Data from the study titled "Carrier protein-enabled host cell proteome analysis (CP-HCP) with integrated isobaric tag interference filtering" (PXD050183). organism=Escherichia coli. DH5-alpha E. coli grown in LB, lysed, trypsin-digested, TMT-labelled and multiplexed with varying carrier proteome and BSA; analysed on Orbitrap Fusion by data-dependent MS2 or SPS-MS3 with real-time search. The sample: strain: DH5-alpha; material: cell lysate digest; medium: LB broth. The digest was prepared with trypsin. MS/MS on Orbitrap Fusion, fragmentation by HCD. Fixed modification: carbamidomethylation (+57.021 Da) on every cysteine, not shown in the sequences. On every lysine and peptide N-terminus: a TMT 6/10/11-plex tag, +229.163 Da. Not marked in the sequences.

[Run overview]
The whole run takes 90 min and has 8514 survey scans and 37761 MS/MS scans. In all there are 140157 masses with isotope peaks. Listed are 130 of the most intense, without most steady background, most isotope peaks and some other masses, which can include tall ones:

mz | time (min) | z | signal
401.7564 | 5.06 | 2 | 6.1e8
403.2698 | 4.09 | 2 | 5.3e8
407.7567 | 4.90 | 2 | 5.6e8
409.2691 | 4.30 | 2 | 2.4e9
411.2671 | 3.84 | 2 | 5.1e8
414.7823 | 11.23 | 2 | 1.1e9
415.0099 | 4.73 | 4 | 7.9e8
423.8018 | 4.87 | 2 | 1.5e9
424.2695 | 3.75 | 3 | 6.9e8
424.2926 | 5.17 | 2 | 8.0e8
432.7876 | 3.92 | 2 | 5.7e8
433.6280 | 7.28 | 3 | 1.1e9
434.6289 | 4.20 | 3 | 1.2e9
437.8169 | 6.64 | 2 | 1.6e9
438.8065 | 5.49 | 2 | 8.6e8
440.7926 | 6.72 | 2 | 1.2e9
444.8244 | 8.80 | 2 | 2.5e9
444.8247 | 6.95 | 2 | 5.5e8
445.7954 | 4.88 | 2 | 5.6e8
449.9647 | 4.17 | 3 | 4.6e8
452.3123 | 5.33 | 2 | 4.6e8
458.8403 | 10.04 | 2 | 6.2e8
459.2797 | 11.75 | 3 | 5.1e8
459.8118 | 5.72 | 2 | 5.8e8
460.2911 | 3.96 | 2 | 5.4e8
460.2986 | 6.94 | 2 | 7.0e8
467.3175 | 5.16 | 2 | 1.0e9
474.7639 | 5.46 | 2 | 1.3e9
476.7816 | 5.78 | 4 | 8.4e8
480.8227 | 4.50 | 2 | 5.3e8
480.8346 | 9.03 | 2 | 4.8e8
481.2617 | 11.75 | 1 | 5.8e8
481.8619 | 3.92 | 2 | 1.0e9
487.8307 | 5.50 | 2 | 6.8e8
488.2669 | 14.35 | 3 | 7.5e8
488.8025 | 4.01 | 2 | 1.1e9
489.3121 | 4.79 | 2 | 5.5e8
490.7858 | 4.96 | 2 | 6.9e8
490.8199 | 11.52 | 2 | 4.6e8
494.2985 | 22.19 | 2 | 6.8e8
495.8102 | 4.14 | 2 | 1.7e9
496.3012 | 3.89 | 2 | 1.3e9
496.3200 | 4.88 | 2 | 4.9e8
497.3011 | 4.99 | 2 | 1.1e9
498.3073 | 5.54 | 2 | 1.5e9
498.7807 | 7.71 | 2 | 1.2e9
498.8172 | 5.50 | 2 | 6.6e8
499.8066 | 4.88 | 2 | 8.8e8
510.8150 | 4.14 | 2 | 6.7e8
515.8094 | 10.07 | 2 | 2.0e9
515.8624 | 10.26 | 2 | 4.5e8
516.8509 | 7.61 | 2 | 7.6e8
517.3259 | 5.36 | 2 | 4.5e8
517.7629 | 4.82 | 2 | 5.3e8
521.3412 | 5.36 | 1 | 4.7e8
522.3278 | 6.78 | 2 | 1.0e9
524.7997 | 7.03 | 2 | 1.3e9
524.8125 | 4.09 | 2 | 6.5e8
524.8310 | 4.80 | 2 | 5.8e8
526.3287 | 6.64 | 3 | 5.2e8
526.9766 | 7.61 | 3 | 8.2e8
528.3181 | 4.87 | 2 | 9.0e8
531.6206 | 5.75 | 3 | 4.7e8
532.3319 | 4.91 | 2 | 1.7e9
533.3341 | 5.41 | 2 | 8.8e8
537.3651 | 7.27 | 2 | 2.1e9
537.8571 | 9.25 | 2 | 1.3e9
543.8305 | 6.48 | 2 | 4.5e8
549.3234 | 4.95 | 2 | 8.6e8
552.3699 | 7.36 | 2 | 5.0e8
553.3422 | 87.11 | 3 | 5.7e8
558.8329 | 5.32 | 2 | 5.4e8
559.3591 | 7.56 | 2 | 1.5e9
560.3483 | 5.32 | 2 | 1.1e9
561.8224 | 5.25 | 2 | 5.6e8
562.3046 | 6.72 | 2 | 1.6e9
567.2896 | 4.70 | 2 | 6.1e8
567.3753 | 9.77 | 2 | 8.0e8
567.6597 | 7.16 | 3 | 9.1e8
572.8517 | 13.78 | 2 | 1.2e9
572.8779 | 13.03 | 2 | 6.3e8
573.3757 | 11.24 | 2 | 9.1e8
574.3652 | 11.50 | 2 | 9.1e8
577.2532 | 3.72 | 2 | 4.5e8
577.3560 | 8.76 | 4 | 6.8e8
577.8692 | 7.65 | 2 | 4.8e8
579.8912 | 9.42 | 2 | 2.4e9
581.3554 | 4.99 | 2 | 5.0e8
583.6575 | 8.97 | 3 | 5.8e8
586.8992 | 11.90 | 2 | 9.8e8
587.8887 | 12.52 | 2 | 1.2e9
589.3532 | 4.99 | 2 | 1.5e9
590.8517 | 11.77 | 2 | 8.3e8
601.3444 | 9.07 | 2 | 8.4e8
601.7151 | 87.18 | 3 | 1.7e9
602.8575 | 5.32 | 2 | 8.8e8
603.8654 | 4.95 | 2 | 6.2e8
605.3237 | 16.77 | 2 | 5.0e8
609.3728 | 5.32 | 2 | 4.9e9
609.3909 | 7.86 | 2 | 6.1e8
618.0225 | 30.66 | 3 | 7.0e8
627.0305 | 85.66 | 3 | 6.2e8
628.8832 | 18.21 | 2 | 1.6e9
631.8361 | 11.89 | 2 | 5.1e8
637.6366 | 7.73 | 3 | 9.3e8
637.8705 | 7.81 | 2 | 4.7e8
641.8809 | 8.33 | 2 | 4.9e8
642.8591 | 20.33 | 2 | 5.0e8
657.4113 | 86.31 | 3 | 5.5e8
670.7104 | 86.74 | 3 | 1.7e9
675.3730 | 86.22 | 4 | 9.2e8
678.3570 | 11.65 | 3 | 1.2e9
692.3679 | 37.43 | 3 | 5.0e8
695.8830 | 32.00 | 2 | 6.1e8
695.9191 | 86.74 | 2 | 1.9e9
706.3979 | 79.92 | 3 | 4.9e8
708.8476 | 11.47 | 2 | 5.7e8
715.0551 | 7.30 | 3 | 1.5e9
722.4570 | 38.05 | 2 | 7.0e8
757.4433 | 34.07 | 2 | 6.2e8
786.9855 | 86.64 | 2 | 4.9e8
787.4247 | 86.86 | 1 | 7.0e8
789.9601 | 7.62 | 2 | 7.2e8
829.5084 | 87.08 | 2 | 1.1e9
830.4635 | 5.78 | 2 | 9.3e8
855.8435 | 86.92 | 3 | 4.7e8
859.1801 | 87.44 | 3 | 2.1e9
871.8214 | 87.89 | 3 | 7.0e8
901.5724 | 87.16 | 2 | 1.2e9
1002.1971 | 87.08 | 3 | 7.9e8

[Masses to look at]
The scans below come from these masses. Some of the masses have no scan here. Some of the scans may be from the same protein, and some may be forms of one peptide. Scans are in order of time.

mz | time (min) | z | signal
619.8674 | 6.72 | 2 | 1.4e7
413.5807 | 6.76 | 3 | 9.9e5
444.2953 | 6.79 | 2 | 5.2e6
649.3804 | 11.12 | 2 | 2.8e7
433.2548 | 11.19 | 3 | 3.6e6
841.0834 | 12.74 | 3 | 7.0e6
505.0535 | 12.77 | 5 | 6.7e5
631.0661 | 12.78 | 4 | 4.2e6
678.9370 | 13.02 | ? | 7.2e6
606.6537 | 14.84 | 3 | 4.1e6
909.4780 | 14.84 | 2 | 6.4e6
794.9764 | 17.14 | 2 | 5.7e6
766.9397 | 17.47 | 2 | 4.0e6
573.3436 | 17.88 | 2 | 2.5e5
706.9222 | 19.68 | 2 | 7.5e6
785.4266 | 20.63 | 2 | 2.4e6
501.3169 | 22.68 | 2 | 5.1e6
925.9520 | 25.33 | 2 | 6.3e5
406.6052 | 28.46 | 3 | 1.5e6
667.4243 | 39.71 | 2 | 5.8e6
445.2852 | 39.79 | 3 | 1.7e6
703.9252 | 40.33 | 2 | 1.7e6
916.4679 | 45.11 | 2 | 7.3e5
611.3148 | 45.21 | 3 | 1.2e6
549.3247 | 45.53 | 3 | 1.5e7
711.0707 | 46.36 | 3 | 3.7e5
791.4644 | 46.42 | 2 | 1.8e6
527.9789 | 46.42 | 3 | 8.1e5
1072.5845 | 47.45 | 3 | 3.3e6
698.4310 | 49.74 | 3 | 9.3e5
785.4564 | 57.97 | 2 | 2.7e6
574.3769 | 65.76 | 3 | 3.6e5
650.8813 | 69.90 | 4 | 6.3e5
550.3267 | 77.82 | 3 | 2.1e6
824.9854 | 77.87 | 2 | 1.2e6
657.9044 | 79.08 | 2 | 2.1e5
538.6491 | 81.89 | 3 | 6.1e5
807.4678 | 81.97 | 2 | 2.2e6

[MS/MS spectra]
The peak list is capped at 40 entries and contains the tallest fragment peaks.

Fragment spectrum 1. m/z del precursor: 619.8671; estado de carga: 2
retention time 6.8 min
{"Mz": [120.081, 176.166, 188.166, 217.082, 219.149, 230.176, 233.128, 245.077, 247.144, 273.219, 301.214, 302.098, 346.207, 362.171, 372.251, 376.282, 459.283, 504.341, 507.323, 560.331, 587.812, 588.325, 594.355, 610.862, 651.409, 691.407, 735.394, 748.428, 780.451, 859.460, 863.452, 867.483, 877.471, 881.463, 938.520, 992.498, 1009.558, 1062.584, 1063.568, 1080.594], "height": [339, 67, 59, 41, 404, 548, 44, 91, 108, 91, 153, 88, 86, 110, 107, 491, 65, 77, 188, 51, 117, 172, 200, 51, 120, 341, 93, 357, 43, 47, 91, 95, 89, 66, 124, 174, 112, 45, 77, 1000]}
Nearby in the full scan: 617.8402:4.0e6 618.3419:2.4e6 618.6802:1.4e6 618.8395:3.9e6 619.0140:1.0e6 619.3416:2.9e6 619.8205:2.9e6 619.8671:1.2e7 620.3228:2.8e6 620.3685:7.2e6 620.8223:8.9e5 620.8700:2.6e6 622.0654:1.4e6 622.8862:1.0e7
Best match: AASEFQK
Confidence in the match: very strong
Matched peaks: 120.081: imm(F); 273.219: a1; 301.214: b1; 372.251: b2; 376.282: y1; 459.283: b3; 504.341: y2; 560.331: a4; 588.325: b4; 610.862: precursor-18^2+; 651.409: y3; 735.394: b5; 780.451: y4; 863.452: b6; 867.483: y5; 938.520: y6

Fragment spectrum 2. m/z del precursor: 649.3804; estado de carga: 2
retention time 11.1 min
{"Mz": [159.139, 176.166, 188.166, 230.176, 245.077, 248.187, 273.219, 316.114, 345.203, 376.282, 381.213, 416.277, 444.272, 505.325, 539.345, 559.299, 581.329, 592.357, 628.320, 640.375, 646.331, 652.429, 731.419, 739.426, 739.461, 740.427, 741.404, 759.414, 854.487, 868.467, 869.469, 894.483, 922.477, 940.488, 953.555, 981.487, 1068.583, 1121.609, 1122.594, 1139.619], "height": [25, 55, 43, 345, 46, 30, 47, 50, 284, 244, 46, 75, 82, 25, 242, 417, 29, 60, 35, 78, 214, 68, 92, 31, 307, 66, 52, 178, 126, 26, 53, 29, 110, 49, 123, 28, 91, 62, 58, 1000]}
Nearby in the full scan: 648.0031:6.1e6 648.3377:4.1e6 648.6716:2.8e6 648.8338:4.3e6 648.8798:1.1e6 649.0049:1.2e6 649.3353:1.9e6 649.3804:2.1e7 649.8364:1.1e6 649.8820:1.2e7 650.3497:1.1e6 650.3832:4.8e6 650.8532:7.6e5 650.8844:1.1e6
Best match: DVDSIYK
Confidence in the match: very strong
Matched peaks: 345.203: b1; 376.282: y1; 416.277: a2; 444.272: b2; 539.345: y2; 559.299: b3; 628.320: b4-18; 640.375: precursor-18^2+; 646.331: b4; 652.429: y3; 731.419: a5; 739.461: y4; 741.404: b5-18; 759.414: b5; 854.487: y5; 894.483: a6; 922.477: b6; 953.555: y6

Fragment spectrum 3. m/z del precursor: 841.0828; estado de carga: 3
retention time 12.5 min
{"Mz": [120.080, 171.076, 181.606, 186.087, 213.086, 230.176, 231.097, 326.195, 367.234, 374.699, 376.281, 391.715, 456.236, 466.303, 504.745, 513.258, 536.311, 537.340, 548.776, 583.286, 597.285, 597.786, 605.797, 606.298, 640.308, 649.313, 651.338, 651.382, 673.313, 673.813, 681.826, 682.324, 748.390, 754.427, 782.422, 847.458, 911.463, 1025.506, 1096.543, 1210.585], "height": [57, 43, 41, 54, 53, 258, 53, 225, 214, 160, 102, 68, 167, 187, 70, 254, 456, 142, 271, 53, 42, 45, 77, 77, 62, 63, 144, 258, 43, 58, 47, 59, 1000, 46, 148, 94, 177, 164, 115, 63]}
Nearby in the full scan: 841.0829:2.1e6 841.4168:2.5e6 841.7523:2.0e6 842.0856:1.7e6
Best match: HVANMENANSTEFVPDCK
Confidence in the match: very strong
Matched peaks: 120.080: imm(F); 186.087: internal AN; 213.086: internal PD; 231.097: internal TE; 326.195: b4^2+; 367.234: b1; 374.699: y4^2+; 376.281: y1; 391.715: b5^2+; 456.236: b6^2+; 466.303: b2; 504.745: b7-17^2+; 513.258: b7^2+; 536.311: y2; 537.340: b3; 548.776: b8^2+; 597.285: b9-17^2+; 597.786: b9-17^2+ M+1; 605.797: b9^2+; 606.298: b9^2+ M+1; 640.308: b10-18^2+; 649.313: b10^2+; 651.338: y3; 651.382: b4; 748.390: y4; 754.427: a5; 782.422: b5; 847.458: y5; 911.463: b6; 1025.506: b7; 1096.543: b8; 1210.585: b9

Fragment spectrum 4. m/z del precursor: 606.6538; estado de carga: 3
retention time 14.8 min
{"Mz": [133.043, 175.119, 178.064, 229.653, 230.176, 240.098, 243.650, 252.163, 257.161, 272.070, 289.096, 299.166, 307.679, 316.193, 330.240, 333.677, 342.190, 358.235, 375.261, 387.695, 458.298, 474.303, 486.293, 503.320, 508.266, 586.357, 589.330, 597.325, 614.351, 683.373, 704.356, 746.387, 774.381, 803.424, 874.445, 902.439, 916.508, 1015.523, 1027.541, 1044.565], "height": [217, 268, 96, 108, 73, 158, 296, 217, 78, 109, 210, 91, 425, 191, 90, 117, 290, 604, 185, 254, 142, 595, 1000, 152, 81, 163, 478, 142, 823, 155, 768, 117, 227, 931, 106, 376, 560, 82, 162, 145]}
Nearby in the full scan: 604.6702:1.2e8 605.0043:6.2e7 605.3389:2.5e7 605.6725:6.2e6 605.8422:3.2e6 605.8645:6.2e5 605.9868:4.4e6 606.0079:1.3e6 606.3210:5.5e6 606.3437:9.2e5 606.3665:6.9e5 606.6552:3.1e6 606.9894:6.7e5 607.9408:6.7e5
Best match: GAQQCQLVDDSLVR
Confidence in the match: very strong
Matched peaks: 133.043: imm(C(cam)); 175.119: y1; 257.161: y2-17; 289.096: internal QC; 474.303: y4; 486.293: b3; 589.330: y5; 597.325: b4-17; 614.351: b4; 704.356: y6; 774.381: b5; 803.424: y7; 874.445: a6; 902.439: b6; 916.508: y8; 1015.523: b7; 1027.541: y9-17; 1044.565: y9

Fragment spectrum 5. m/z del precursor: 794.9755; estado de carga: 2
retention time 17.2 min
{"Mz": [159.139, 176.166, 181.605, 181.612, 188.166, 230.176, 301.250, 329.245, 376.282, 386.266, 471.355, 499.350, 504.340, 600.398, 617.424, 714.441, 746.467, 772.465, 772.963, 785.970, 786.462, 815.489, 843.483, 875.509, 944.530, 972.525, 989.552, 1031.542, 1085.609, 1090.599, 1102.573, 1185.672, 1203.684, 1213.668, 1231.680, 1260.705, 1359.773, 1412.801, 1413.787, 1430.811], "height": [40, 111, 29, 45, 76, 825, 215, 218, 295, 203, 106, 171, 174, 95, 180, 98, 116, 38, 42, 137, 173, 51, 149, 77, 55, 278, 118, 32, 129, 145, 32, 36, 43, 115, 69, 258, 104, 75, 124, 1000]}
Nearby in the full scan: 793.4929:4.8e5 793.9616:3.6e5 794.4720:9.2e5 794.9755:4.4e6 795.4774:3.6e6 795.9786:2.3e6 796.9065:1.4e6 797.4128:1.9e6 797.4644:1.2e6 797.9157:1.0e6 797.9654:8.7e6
Best match: VGLTNEELQK
Confidence in the match: very strong
Matched peaks: 301.250: a1; 329.245: b1; 376.282: y1; 386.266: b2; 471.355: a3; 499.350: b3; 504.340: y2; 600.398: b4; 617.424: y3; 714.441: b5; 746.467: y4; 785.970: precursor-18^2+; 786.462: precursor-17^2+; 815.489: a6; 843.483: b6; 875.509: y5; 944.530: a7; 972.525: b7; 989.552: y6; 1085.609: b8; 1090.599: y7; 1185.672: y8-18; 1203.684: y8; 1213.668: b9; 1260.705: y9

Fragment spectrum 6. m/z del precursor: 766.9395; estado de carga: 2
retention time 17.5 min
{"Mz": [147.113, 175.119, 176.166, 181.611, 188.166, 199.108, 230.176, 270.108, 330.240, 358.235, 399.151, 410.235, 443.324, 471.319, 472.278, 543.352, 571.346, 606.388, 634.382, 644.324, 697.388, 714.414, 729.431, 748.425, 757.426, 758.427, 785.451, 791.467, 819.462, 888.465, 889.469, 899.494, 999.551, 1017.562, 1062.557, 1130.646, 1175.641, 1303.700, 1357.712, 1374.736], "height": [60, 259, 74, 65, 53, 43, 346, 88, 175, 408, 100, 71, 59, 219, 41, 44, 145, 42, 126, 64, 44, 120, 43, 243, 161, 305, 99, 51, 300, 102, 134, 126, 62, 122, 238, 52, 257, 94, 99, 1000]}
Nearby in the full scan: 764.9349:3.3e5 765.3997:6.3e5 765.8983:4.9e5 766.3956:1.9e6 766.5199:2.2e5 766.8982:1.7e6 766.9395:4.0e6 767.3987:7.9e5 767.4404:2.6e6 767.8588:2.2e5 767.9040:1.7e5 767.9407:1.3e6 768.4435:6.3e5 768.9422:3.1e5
Best match: QLYNAPTIVER
Confidence in the match: very strong
Matched peaks: 175.119: y1; 199.108: internal PT; 330.240: a1; 358.235: b1; 443.324: a2; 471.319: b2; 606.388: a3; 634.382: b3; 697.388: y6-17; 714.414: y6; 748.425: b4; 758.427: precursor-17^2+; 785.451: y7; 791.467: a5; 819.462: b5; 899.494: y8; 999.551: b7-18; 1017.562: b7; 1062.557: y9; 1130.646: b8; 1175.641: y10

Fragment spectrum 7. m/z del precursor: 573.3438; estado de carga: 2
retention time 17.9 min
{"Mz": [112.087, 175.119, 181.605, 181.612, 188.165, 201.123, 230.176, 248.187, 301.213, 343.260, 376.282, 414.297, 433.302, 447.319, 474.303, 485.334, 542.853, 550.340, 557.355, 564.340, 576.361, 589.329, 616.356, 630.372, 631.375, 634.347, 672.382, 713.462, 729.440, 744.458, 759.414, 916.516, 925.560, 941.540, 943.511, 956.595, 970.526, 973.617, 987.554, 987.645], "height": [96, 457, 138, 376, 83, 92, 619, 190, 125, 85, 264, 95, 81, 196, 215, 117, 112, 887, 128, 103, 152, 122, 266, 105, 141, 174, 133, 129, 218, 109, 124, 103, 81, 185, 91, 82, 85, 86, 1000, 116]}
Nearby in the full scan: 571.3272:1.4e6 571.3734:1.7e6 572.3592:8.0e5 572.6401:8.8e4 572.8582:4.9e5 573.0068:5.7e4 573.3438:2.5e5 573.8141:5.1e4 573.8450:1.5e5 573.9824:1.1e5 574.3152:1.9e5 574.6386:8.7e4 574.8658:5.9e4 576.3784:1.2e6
Best match: LVDDSIVR
Confidence in the match: weak
Other contenders: LVDDSLVR, weak
Matched peaks under the best match: 112.087: imm(R-17); 175.119: y1; 343.260: b1; 474.303: y4; 557.355: b3; 564.340: precursor-18^2+; 589.329: y5; 672.382: b4; 759.414: b5

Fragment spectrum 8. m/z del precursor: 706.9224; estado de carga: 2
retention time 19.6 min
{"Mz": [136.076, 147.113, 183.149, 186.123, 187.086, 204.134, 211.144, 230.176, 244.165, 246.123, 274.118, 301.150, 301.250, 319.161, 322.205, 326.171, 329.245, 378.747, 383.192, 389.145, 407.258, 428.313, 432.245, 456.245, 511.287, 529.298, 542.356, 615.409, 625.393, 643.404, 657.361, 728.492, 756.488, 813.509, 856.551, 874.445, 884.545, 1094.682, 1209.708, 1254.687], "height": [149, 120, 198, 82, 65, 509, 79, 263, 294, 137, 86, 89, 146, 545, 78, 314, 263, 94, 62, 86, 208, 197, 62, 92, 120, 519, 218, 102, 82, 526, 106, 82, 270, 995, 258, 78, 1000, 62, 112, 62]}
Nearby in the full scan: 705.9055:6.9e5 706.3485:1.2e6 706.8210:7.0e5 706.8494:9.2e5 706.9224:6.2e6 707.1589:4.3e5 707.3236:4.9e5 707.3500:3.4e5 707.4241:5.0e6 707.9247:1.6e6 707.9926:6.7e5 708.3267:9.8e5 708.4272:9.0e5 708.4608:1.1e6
Best match: AIASALGPALVSN
Confidence in the match: very weak
Other contenders: AIASAGLPALVSN, very weak
Matched peaks under the best match: 301.150: y3-18; 319.161: y3; 432.245: y4; 615.409: a5; 625.393: b5-18; 643.404: b5; 657.361: y7; 728.492: a6; 756.488: b6; 813.509: b7; 1094.682: b10

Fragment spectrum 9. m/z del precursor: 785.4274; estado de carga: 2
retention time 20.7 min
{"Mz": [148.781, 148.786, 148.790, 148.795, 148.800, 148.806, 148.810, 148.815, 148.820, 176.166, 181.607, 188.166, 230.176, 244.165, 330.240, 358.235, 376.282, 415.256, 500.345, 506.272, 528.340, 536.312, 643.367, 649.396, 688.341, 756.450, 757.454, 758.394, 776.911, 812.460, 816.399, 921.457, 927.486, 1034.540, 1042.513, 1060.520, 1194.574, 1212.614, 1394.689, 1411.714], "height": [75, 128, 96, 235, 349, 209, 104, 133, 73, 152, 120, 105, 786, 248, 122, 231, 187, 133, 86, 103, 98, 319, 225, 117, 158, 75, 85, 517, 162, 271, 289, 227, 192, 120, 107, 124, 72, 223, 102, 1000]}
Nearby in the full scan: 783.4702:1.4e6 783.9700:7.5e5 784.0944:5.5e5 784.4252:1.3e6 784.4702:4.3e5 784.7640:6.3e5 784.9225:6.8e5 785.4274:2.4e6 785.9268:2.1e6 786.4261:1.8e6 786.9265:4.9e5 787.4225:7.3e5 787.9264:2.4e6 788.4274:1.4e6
Best match: QGLDDYICK
Confidence in the match: very strong
Matched peaks: 330.240: a1; 358.235: b1; 376.282: y1; 415.256: b2; 500.345: a3; 528.340: b3; 536.312: y2; 643.367: b4; 649.396: y3; 758.394: b5; 776.911: precursor-17^2+; 812.460: y4; 921.457: b6; 927.486: y5; 1034.540: b7; 1042.513: y6; 1194.574: b8; 1212.614: y8

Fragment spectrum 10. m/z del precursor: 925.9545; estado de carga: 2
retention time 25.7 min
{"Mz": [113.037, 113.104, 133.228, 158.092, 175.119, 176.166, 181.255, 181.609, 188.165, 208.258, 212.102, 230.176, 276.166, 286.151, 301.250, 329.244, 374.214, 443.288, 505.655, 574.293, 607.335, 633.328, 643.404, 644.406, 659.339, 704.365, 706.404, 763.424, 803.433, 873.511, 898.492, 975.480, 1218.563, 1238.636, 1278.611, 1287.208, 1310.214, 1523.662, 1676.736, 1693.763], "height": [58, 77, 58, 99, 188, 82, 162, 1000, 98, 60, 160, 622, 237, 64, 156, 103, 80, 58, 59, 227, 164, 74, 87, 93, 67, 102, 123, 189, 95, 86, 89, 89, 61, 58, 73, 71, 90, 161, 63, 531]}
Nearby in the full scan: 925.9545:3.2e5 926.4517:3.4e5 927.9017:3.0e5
Best match: VGGLSVMCEDAEAAGR
Confidence in the match: strong
Matched peaks: 158.092: y1-17; 175.119: y1; 286.151: y3-17; 301.250: a1; 329.244: b1; 374.214: y4; 443.288: b3; 574.293: y6; 643.404: b5; 873.511: b7

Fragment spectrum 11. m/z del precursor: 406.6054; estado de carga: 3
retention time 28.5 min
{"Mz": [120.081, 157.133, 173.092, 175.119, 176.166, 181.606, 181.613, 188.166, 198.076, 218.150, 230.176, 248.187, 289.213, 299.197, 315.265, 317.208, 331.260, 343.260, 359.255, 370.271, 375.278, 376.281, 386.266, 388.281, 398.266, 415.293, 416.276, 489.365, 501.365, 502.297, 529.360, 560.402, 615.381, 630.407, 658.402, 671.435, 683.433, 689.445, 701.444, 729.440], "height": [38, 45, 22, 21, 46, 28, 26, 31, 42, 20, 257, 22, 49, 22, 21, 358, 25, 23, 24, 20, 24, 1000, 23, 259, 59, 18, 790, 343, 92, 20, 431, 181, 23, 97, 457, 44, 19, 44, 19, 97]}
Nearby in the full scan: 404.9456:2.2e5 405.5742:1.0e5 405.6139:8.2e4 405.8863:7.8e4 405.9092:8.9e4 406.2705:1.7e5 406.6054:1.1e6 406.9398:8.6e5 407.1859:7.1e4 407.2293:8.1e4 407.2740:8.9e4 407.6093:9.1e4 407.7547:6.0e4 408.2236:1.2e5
Best match: SVIEALK
Confidence in the match: very strong
Matched peaks: 289.213: a1; 317.208: b1; 359.255: y1-17; 376.281: y1; 388.281: a2; 398.266: b2-18; 416.276: b2; 489.365: y2; 501.365: a3; 529.360: b3; 560.402: y3; 630.407: a4; 658.402: b4; 671.435: y4-18; 689.445: y4; 701.444: a5; 729.440: b5

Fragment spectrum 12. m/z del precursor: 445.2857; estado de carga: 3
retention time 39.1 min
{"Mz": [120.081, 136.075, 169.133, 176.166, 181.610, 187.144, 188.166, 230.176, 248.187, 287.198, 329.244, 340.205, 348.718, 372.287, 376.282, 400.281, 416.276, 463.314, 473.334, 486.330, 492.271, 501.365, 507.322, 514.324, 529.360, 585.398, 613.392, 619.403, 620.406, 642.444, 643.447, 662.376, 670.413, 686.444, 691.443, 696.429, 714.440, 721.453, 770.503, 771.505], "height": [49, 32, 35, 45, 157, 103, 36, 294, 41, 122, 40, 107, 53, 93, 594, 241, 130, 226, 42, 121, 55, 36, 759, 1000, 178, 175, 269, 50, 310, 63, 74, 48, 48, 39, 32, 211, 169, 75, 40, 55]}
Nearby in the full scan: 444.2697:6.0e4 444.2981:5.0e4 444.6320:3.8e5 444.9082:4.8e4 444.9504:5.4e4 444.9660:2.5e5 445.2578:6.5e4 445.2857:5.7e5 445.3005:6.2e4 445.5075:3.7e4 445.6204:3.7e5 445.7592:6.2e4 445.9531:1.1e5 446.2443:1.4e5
Best match: GLNVTIMK
Confidence in the match: very strong
Matched peaks: 287.198: b1; 372.287: a2; 376.282: y1; 400.281: b2; 486.330: a3; 507.322: y2; 514.324: b3; 585.398: a4; 613.392: b4; 620.406: y3; 686.444: a5; 696.429: b5-18; 714.440: b5; 721.453: y4

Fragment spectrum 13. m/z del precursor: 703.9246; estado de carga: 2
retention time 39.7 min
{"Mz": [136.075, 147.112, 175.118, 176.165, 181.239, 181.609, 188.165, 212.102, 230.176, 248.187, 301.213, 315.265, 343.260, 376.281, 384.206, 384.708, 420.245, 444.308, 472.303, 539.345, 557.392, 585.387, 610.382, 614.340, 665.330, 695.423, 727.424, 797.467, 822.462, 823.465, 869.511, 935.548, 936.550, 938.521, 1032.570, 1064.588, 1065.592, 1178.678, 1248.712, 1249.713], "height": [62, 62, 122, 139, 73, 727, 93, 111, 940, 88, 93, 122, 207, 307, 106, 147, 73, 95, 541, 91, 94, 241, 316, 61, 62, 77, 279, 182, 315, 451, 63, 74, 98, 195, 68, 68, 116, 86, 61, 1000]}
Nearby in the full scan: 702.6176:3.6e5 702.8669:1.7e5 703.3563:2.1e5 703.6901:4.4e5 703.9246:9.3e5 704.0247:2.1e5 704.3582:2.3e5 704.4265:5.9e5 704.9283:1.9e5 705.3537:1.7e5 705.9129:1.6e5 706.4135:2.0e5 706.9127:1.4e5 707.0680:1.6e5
Best match: IELPDAYK
Confidence in the match: very strong
Matched peaks: 136.075: imm(Y); 315.265: a1; 343.260: b1; 376.281: y1; 444.308: a2; 472.303: b2; 539.345: y2; 557.392: a3; 585.387: b3; 610.382: y3; 797.467: b5; 822.462: y5; 935.548: y6; 1064.588: y7

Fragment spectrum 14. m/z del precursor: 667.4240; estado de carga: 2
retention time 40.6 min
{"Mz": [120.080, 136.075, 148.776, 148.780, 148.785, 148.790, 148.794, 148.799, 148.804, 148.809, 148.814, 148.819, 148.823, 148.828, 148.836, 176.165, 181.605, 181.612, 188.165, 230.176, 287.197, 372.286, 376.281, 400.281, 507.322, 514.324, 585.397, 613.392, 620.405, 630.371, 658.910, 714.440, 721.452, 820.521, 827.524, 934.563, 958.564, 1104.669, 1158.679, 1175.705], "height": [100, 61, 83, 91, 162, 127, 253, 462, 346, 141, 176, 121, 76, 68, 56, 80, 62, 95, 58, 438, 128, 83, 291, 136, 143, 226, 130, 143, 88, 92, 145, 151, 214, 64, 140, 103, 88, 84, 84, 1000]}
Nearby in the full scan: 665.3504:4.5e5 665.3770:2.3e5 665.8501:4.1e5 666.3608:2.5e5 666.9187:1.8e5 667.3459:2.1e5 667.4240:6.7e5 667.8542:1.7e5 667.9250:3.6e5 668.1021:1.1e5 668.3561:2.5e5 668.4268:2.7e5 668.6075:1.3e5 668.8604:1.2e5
The same neutral mass as scan 12, at another charge, but 2 min later. Recurring here: scan 12's b2, b3, b4, b5, y1, y2, y3 and y4.
Best match: GLNVTIMK
Confidence in the match: very strong
Matched peaks: 287.197: b1; 372.286: a2; 376.281: y1; 400.281: b2; 507.322: y2; 514.324: b3; 585.397: a4; 613.392: b4; 620.405: y3; 658.910: precursor-17^2+; 714.440: b5; 721.452: y4; 820.521: y5; 827.524: b6; 934.563: y6; 958.564: b7

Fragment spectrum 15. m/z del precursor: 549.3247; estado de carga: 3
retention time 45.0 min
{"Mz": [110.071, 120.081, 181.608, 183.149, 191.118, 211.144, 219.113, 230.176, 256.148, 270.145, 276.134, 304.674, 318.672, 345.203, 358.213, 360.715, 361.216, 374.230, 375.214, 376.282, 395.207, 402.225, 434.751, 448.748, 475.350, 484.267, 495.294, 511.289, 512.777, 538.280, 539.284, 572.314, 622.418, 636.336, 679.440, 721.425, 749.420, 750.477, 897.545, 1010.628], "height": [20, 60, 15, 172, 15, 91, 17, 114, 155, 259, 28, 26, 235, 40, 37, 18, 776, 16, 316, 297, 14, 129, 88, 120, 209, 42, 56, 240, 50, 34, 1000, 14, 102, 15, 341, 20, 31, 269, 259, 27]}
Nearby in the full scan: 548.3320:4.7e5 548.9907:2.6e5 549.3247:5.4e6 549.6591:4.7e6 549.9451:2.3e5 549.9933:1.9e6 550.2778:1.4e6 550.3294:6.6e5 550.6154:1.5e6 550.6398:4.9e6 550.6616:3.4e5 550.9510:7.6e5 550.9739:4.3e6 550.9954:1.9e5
Best match: DGHPLFAGFVK
Confidence in the match: very strong
Matched peaks: 110.071: imm(H); 120.081: imm(F); 183.149: internal PL-28; 191.118: internal FA-28; 211.144: internal PL; 219.113: internal FA; 270.145: b3^2+; 276.134: internal FAG; 318.672: b4^2+; 345.203: b1; 358.213: internal PLF; 374.230: a2; 375.214: b5^2+; 376.282: y1; 402.225: b2; 448.748: b6^2+; 475.350: y2; 484.267: b7^2+; 511.289: a3; 512.777: b8^2+; 539.284: b3; 622.418: y3; 636.336: b4; 679.440: y4; 721.425: a5; 749.420: b5; 750.477: y5; 897.545: y6; 1010.628: y7

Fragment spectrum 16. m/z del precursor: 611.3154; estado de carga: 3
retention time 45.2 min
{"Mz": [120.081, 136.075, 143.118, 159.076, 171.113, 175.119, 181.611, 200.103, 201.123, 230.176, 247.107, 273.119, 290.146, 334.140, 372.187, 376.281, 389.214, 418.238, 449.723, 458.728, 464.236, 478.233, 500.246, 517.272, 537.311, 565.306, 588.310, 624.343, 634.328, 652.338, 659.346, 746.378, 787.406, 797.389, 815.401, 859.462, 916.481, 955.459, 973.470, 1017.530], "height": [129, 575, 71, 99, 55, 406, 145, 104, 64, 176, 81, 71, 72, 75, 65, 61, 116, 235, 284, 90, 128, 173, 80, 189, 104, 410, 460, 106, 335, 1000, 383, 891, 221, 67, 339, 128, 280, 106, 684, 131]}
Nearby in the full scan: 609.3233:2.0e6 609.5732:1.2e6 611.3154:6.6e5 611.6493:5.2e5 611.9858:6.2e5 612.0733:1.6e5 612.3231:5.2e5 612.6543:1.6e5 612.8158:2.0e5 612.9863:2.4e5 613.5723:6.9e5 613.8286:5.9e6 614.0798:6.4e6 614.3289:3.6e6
Best match: GMFSYTGLSAAQVDR
Confidence in the match: very strong
Matched peaks: 120.081: imm(F); 136.075: imm(Y); 143.118: internal GL-28; 159.076: internal TG; 171.113: internal GL; 175.119: y1; 200.103: internal AQ; 201.123: internal LS; 273.119: y2-17; 290.146: y2; 372.187: y3-17; 389.214: y3; 500.246: y4-17; 517.272: y4; 588.310: y5; 652.338: b4; 659.346: y6; 746.378: y7; 797.389: b5-18; 815.401: b5; 859.462: y8; 916.481: y9; 955.459: b7-18; 973.470: b7; 1017.530: y10

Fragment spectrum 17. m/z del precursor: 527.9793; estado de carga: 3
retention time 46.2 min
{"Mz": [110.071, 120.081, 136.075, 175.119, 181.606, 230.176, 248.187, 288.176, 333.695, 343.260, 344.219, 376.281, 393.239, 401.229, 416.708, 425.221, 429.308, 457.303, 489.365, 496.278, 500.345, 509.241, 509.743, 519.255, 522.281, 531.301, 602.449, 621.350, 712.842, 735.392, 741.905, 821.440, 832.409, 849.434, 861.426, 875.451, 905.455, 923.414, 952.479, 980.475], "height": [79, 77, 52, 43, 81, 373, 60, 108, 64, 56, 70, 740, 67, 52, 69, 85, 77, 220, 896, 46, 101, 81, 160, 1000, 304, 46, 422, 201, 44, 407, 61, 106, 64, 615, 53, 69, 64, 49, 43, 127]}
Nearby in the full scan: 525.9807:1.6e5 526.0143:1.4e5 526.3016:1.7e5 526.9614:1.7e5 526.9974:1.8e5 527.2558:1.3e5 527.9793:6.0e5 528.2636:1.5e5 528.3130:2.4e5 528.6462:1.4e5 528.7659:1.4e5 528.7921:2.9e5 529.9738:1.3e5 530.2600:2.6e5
Best match: YEVNNMLLK
Confidence in the match: very strong
Matched peaks: 136.075: imm(Y); 376.281: y1; 393.239: b1; 489.365: y2; 522.281: b2; 602.449: y3; 621.350: b3; 735.392: b4; 821.440: a5; 832.409: b5-17; 849.434: b5; 952.479: a6; 980.475: b6

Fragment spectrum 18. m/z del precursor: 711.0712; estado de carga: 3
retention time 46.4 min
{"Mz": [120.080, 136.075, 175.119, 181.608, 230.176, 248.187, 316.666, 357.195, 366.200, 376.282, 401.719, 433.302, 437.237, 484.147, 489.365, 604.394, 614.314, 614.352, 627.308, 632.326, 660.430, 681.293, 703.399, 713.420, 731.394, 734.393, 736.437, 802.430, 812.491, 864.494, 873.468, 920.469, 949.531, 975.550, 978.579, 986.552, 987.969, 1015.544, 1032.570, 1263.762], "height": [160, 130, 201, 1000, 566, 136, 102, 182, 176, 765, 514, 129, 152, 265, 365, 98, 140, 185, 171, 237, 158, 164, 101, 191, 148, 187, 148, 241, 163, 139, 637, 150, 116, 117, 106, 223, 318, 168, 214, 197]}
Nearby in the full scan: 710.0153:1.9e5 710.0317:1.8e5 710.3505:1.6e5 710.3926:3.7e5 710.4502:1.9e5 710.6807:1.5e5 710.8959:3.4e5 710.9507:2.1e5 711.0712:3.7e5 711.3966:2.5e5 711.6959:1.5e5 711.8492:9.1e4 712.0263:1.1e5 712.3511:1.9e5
Best match: GSGNSVAALLGNSNGNLK
Confidence in the match: very strong
Matched peaks: 376.282: y1; 489.365: y2; 614.314: b5-18; 632.326: b5; 660.430: y4; 703.399: a6; 731.394: b6; 802.430: b7; 873.468: b8; 975.550: y7; 986.552: b9; 1015.544: y8-17; 1032.570: y8

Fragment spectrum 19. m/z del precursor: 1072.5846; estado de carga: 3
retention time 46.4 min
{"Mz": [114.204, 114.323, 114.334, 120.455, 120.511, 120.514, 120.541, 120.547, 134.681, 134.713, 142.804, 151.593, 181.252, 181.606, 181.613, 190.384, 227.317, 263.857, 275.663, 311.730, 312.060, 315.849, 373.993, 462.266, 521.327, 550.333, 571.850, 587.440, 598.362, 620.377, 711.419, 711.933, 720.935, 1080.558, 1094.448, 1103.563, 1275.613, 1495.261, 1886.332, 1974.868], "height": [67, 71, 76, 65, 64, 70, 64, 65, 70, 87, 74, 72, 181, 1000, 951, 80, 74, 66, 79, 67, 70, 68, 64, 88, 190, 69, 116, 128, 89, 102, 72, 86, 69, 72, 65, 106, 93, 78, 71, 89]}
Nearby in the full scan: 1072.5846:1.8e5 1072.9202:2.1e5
Best match: not identified

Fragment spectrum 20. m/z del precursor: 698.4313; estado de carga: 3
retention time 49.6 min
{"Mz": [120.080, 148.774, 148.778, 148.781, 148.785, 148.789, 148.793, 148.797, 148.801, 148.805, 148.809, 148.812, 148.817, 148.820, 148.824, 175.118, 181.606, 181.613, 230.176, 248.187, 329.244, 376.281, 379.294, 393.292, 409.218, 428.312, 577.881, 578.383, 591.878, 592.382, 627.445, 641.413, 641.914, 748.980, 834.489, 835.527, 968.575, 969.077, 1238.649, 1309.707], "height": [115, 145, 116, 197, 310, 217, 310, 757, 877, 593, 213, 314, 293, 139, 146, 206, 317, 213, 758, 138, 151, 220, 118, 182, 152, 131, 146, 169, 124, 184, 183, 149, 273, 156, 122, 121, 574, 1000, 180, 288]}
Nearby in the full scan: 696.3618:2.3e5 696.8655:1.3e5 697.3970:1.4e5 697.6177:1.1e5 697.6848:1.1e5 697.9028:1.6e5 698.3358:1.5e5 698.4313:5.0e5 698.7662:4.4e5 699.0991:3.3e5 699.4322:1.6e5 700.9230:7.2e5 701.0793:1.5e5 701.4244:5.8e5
Best match: VVKPGGWVITATPGPR
Confidence in the match: strong
Matched peaks: 175.118: y1; 329.244: b1; 393.292: b3^2+; 409.218: y4-17; 428.312: b2; 591.878: b7^2+; 641.413: b8^2+

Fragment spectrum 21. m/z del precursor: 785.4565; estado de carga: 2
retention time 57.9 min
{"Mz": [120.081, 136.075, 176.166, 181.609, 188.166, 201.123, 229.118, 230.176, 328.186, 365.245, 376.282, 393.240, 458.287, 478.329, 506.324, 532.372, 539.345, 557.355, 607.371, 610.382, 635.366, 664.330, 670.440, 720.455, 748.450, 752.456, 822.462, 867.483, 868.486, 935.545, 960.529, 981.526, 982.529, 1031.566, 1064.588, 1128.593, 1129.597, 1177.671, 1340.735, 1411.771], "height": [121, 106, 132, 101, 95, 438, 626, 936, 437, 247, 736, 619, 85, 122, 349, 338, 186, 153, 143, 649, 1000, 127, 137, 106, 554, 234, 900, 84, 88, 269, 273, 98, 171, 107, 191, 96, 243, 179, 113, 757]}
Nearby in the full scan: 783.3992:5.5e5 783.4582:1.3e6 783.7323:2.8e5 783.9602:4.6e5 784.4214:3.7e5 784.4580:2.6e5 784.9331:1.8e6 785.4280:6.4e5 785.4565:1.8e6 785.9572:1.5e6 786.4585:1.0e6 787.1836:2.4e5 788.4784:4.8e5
Compared with scan 13, this peptide measures about 163.06 Da heavier. Recurring here: scan 13's y1, y2, y3, y5, y6 and y7. Shifted by that mass: scan 13's b1 to 506.324 (b2 here), b2 to 635.366 (b3 here), b3 to 748.450 (b4 here), b5 to 960.529 (b6 here).
Best match: YIELPDAYK
Confidence in the match: very strong
Matched peaks: 136.075: imm(Y); 365.245: a1; 376.282: y1; 393.240: b1; 478.329: a2; 506.324: b2; 539.345: y2; 607.371: a3; 610.382: y3; 635.366: b3; 720.455: a4; 748.450: b4; 822.462: y5; 935.545: y6; 960.529: b6; 1031.566: b7; 1064.588: y7; 1177.671: y8

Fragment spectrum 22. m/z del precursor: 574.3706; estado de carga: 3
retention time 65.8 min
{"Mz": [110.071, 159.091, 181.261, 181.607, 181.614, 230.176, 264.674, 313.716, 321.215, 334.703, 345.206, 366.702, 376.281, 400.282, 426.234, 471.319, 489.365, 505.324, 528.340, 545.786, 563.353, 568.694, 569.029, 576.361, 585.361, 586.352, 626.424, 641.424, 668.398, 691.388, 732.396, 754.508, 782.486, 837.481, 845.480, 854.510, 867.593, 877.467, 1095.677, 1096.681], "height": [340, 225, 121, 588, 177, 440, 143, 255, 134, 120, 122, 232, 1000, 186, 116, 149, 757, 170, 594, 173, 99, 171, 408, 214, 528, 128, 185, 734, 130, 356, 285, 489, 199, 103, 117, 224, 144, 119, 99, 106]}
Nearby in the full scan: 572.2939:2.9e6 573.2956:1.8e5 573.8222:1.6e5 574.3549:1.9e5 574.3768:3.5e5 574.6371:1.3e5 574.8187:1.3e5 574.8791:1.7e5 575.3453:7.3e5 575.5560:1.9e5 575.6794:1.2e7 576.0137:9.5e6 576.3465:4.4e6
Best match: GLQLLINNHLK
Confidence in the match: very strong
Matched peaks: 110.071: imm(H); 313.716: y3^2+; 376.281: y1; 400.282: b2; 489.365: y2; 528.340: b3; 568.694: precursor-17^3+; 626.424: y3; 641.424: b4; 754.508: b5; 837.481: y5-17; 854.510: y5; 867.593: b6; 1095.677: b8; 1096.681: b8 M+1

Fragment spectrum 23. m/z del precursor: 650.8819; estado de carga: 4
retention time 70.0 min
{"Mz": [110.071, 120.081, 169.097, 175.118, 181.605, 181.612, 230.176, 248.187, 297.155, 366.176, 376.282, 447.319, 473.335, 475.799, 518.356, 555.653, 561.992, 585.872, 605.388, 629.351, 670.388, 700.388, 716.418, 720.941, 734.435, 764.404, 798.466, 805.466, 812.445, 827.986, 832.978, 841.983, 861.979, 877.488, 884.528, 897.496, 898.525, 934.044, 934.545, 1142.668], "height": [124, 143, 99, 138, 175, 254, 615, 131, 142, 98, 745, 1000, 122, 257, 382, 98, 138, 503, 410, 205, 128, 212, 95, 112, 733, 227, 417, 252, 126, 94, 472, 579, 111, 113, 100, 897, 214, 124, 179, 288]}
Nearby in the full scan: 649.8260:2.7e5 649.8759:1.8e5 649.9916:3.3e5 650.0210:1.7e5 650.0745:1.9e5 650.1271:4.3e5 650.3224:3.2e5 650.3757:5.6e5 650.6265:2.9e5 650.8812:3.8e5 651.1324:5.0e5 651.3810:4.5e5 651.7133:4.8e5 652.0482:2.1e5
Best match: NIGDALKEPAQSLAESAAK
Confidence in the match: very strong
Matched peaks: 169.097: internal PA; 376.282: y1; 447.319: y2; 518.356: y3; 585.872: b7^2+; 605.388: y4; 629.351: b4; 700.388: b5; 716.418: y5-18; 734.435: y5; 798.466: b11^2+; 805.466: y6; 832.978: b12-18^2+; 841.983: b12^2+; 898.525: b13^2+; 934.044: b14^2+; 934.545: b14^2+ M+1

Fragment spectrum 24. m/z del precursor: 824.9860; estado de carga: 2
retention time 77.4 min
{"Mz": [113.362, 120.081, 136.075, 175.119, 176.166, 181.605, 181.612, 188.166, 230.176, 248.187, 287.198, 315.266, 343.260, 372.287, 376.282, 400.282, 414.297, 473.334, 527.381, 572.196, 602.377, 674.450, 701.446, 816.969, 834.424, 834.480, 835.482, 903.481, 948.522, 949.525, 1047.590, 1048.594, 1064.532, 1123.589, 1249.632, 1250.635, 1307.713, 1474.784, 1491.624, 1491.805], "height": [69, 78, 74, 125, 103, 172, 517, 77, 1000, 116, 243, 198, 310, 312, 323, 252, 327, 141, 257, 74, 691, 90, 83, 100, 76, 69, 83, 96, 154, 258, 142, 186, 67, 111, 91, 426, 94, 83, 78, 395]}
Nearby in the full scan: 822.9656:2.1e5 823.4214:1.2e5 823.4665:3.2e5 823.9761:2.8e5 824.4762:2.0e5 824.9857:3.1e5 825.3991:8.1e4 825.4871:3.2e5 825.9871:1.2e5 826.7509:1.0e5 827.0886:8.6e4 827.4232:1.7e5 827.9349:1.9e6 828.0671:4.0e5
Best match: IALFCNVPEK
Confidence in the match: very strong
Matched peaks: 120.081: imm(F); 315.266: a1; 343.260: b1; 376.282: y1; 414.297: b2; 527.381: b3; 602.377: y3; 674.450: b4; 701.446: y4; 834.480: b5; 948.522: b6; 1047.590: b7; 1048.594: b7 M+1

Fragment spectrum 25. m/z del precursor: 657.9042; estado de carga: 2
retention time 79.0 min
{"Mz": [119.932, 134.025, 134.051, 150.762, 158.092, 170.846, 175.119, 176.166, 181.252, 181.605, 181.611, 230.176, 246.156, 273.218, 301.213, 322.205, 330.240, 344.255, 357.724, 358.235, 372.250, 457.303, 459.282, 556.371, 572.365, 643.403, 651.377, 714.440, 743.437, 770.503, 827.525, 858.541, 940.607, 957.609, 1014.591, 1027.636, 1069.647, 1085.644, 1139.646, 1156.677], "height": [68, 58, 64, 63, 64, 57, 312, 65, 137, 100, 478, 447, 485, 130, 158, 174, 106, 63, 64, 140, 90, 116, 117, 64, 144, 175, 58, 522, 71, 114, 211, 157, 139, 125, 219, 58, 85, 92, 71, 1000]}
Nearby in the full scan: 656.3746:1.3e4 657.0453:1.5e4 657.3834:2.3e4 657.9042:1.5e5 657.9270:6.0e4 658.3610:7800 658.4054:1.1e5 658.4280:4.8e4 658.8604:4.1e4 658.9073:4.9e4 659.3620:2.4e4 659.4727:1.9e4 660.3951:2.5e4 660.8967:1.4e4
Best match: AASLAAILEAR
Confidence in the match: very strong
Matched peaks: 158.092: y1-17; 175.119: y1; 246.156: y2; 273.218: a1; 301.213: b1; 344.255: a2; 372.250: b2; 459.282: b3; 572.365: b4; 643.403: b5; 714.440: b6; 743.437: y7; 827.525: b7; 940.607: b8; 1014.591: y10; 1069.647: b9

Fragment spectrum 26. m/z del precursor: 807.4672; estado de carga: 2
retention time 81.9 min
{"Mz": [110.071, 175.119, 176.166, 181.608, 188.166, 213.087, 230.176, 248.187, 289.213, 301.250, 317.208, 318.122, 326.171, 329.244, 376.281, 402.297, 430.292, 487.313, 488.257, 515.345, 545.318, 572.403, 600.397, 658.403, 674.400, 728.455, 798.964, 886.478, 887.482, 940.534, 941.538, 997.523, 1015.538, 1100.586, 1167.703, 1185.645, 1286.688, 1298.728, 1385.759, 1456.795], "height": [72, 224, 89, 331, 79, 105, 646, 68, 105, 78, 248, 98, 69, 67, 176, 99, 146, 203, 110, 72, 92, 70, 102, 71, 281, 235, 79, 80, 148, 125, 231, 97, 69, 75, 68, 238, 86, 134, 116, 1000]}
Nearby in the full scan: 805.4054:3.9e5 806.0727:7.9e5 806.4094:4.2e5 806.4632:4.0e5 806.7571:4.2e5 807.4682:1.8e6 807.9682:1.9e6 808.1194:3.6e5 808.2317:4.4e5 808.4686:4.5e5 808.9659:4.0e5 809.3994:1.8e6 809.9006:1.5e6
Best match: SIGIQPDILICR
Confidence in the match: very strong
Matched peaks: 175.119: y1; 289.213: a1; 317.208: b1; 318.122: y2-17; 326.171: internal PDI; 402.297: a2; 430.292: b2; 487.313: b3; 572.403: a4; 600.397: b4; 674.400: y5; 728.455: b5; 798.964: precursor-17^2+; 886.478: y7; 940.534: b7; 997.523: y8-17

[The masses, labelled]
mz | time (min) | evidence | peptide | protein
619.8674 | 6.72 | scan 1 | AASEFQK | pyrG
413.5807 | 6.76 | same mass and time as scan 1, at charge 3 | AASEFQK | pyrG
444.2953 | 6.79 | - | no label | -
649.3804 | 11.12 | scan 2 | DVDSIYK | pyrG
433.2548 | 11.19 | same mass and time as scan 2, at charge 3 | DVDSIYK | pyrG
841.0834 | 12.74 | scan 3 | HVANMENANSTEFVPDCK | pyrG
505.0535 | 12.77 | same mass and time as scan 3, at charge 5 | HVANMENANSTEFVPDCK | pyrG
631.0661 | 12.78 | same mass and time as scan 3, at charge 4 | HVANMENANSTEFVPDCK | pyrG
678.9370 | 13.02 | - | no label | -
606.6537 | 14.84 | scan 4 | GAQQCQLVDDSLVR | pyrG
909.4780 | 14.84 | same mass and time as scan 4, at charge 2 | GAQQCQLVDDSLVR | pyrG
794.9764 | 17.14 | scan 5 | VGLTNEELQK | trmJ
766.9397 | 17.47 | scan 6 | QLYNAPTIVER | pyrG
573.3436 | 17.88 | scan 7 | LVDDSIVR (I or L uncertain) | pyrG (or a close relative)
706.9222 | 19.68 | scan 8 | AIASALGPALVSN (only a guess) | -
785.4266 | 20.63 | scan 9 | QGLDDYICK | pyrG
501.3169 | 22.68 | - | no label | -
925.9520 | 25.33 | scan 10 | VGGLSVMCEDAEAAGR | tyrB
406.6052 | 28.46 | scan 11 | SVIEALK | pyrG
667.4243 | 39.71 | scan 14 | GLNVTIMK | pyrG
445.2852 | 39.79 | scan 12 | GLNVTIMK | pyrG
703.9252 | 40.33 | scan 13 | IELPDAYK | pyrG
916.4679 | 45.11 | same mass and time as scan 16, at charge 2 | GMFSYTGLSAAQVDR | tyrB
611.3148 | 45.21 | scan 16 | GMFSYTGLSAAQVDR | tyrB
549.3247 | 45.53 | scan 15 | DGHPLFAGFVK | pyrG
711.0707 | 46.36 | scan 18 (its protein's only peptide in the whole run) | GSGNSVAALLGNSNGNLK | yhjG (rests on one peptide)
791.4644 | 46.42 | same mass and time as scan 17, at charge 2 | YEVNNMLLK | pyrG
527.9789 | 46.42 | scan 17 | YEVNNMLLK | pyrG
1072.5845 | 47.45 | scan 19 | no label | -
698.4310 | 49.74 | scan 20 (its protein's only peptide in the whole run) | VVKPGGWVITATPGPR | rlmA (rests on one peptide)
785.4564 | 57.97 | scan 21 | YIELPDAYK | pyrG
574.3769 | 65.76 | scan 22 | GLQLLINNHLK | rcsD
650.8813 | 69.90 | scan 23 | NIGDALKEPAQSLAESAAK | rcsD
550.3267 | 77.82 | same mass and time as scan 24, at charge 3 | IALFCNVPEK | pyrG
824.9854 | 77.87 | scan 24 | IALFCNVPEK | pyrG
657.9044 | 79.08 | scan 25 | AASLAAILEAR | pyrG
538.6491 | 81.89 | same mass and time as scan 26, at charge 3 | SIGIQPDILICR | pyrG
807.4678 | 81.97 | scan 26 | SIGIQPDILICR | pyrG

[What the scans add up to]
- Scans 1, 2, 3, 4, 6, 7, 9, 11, 12, 13, 14, 15, 17, 21, 24, 25 and 26: 16 peptides of CTP synthase (pyrG, P0A7E7). These scans cover residues 22-40, 200-211, 224-233, 240-246, 254-262, 298-313, 392-409, 442-466, 471-479 and 524-541 of its 545 residues. 1 of the peptides could also come from a close relative.
- Scans 10 and 16: 2 peptides of Aromatic-amino-acid aminotransferase (tyrB, P04693). These scans cover residues 256-271 and 347-361 of its 397 residues.
- Scans 22 and 23: 2 peptides of Phosphotransferase RcsD (rcsD, P39838). These scans cover residues 468-486 and 548-558 of its 890 residues.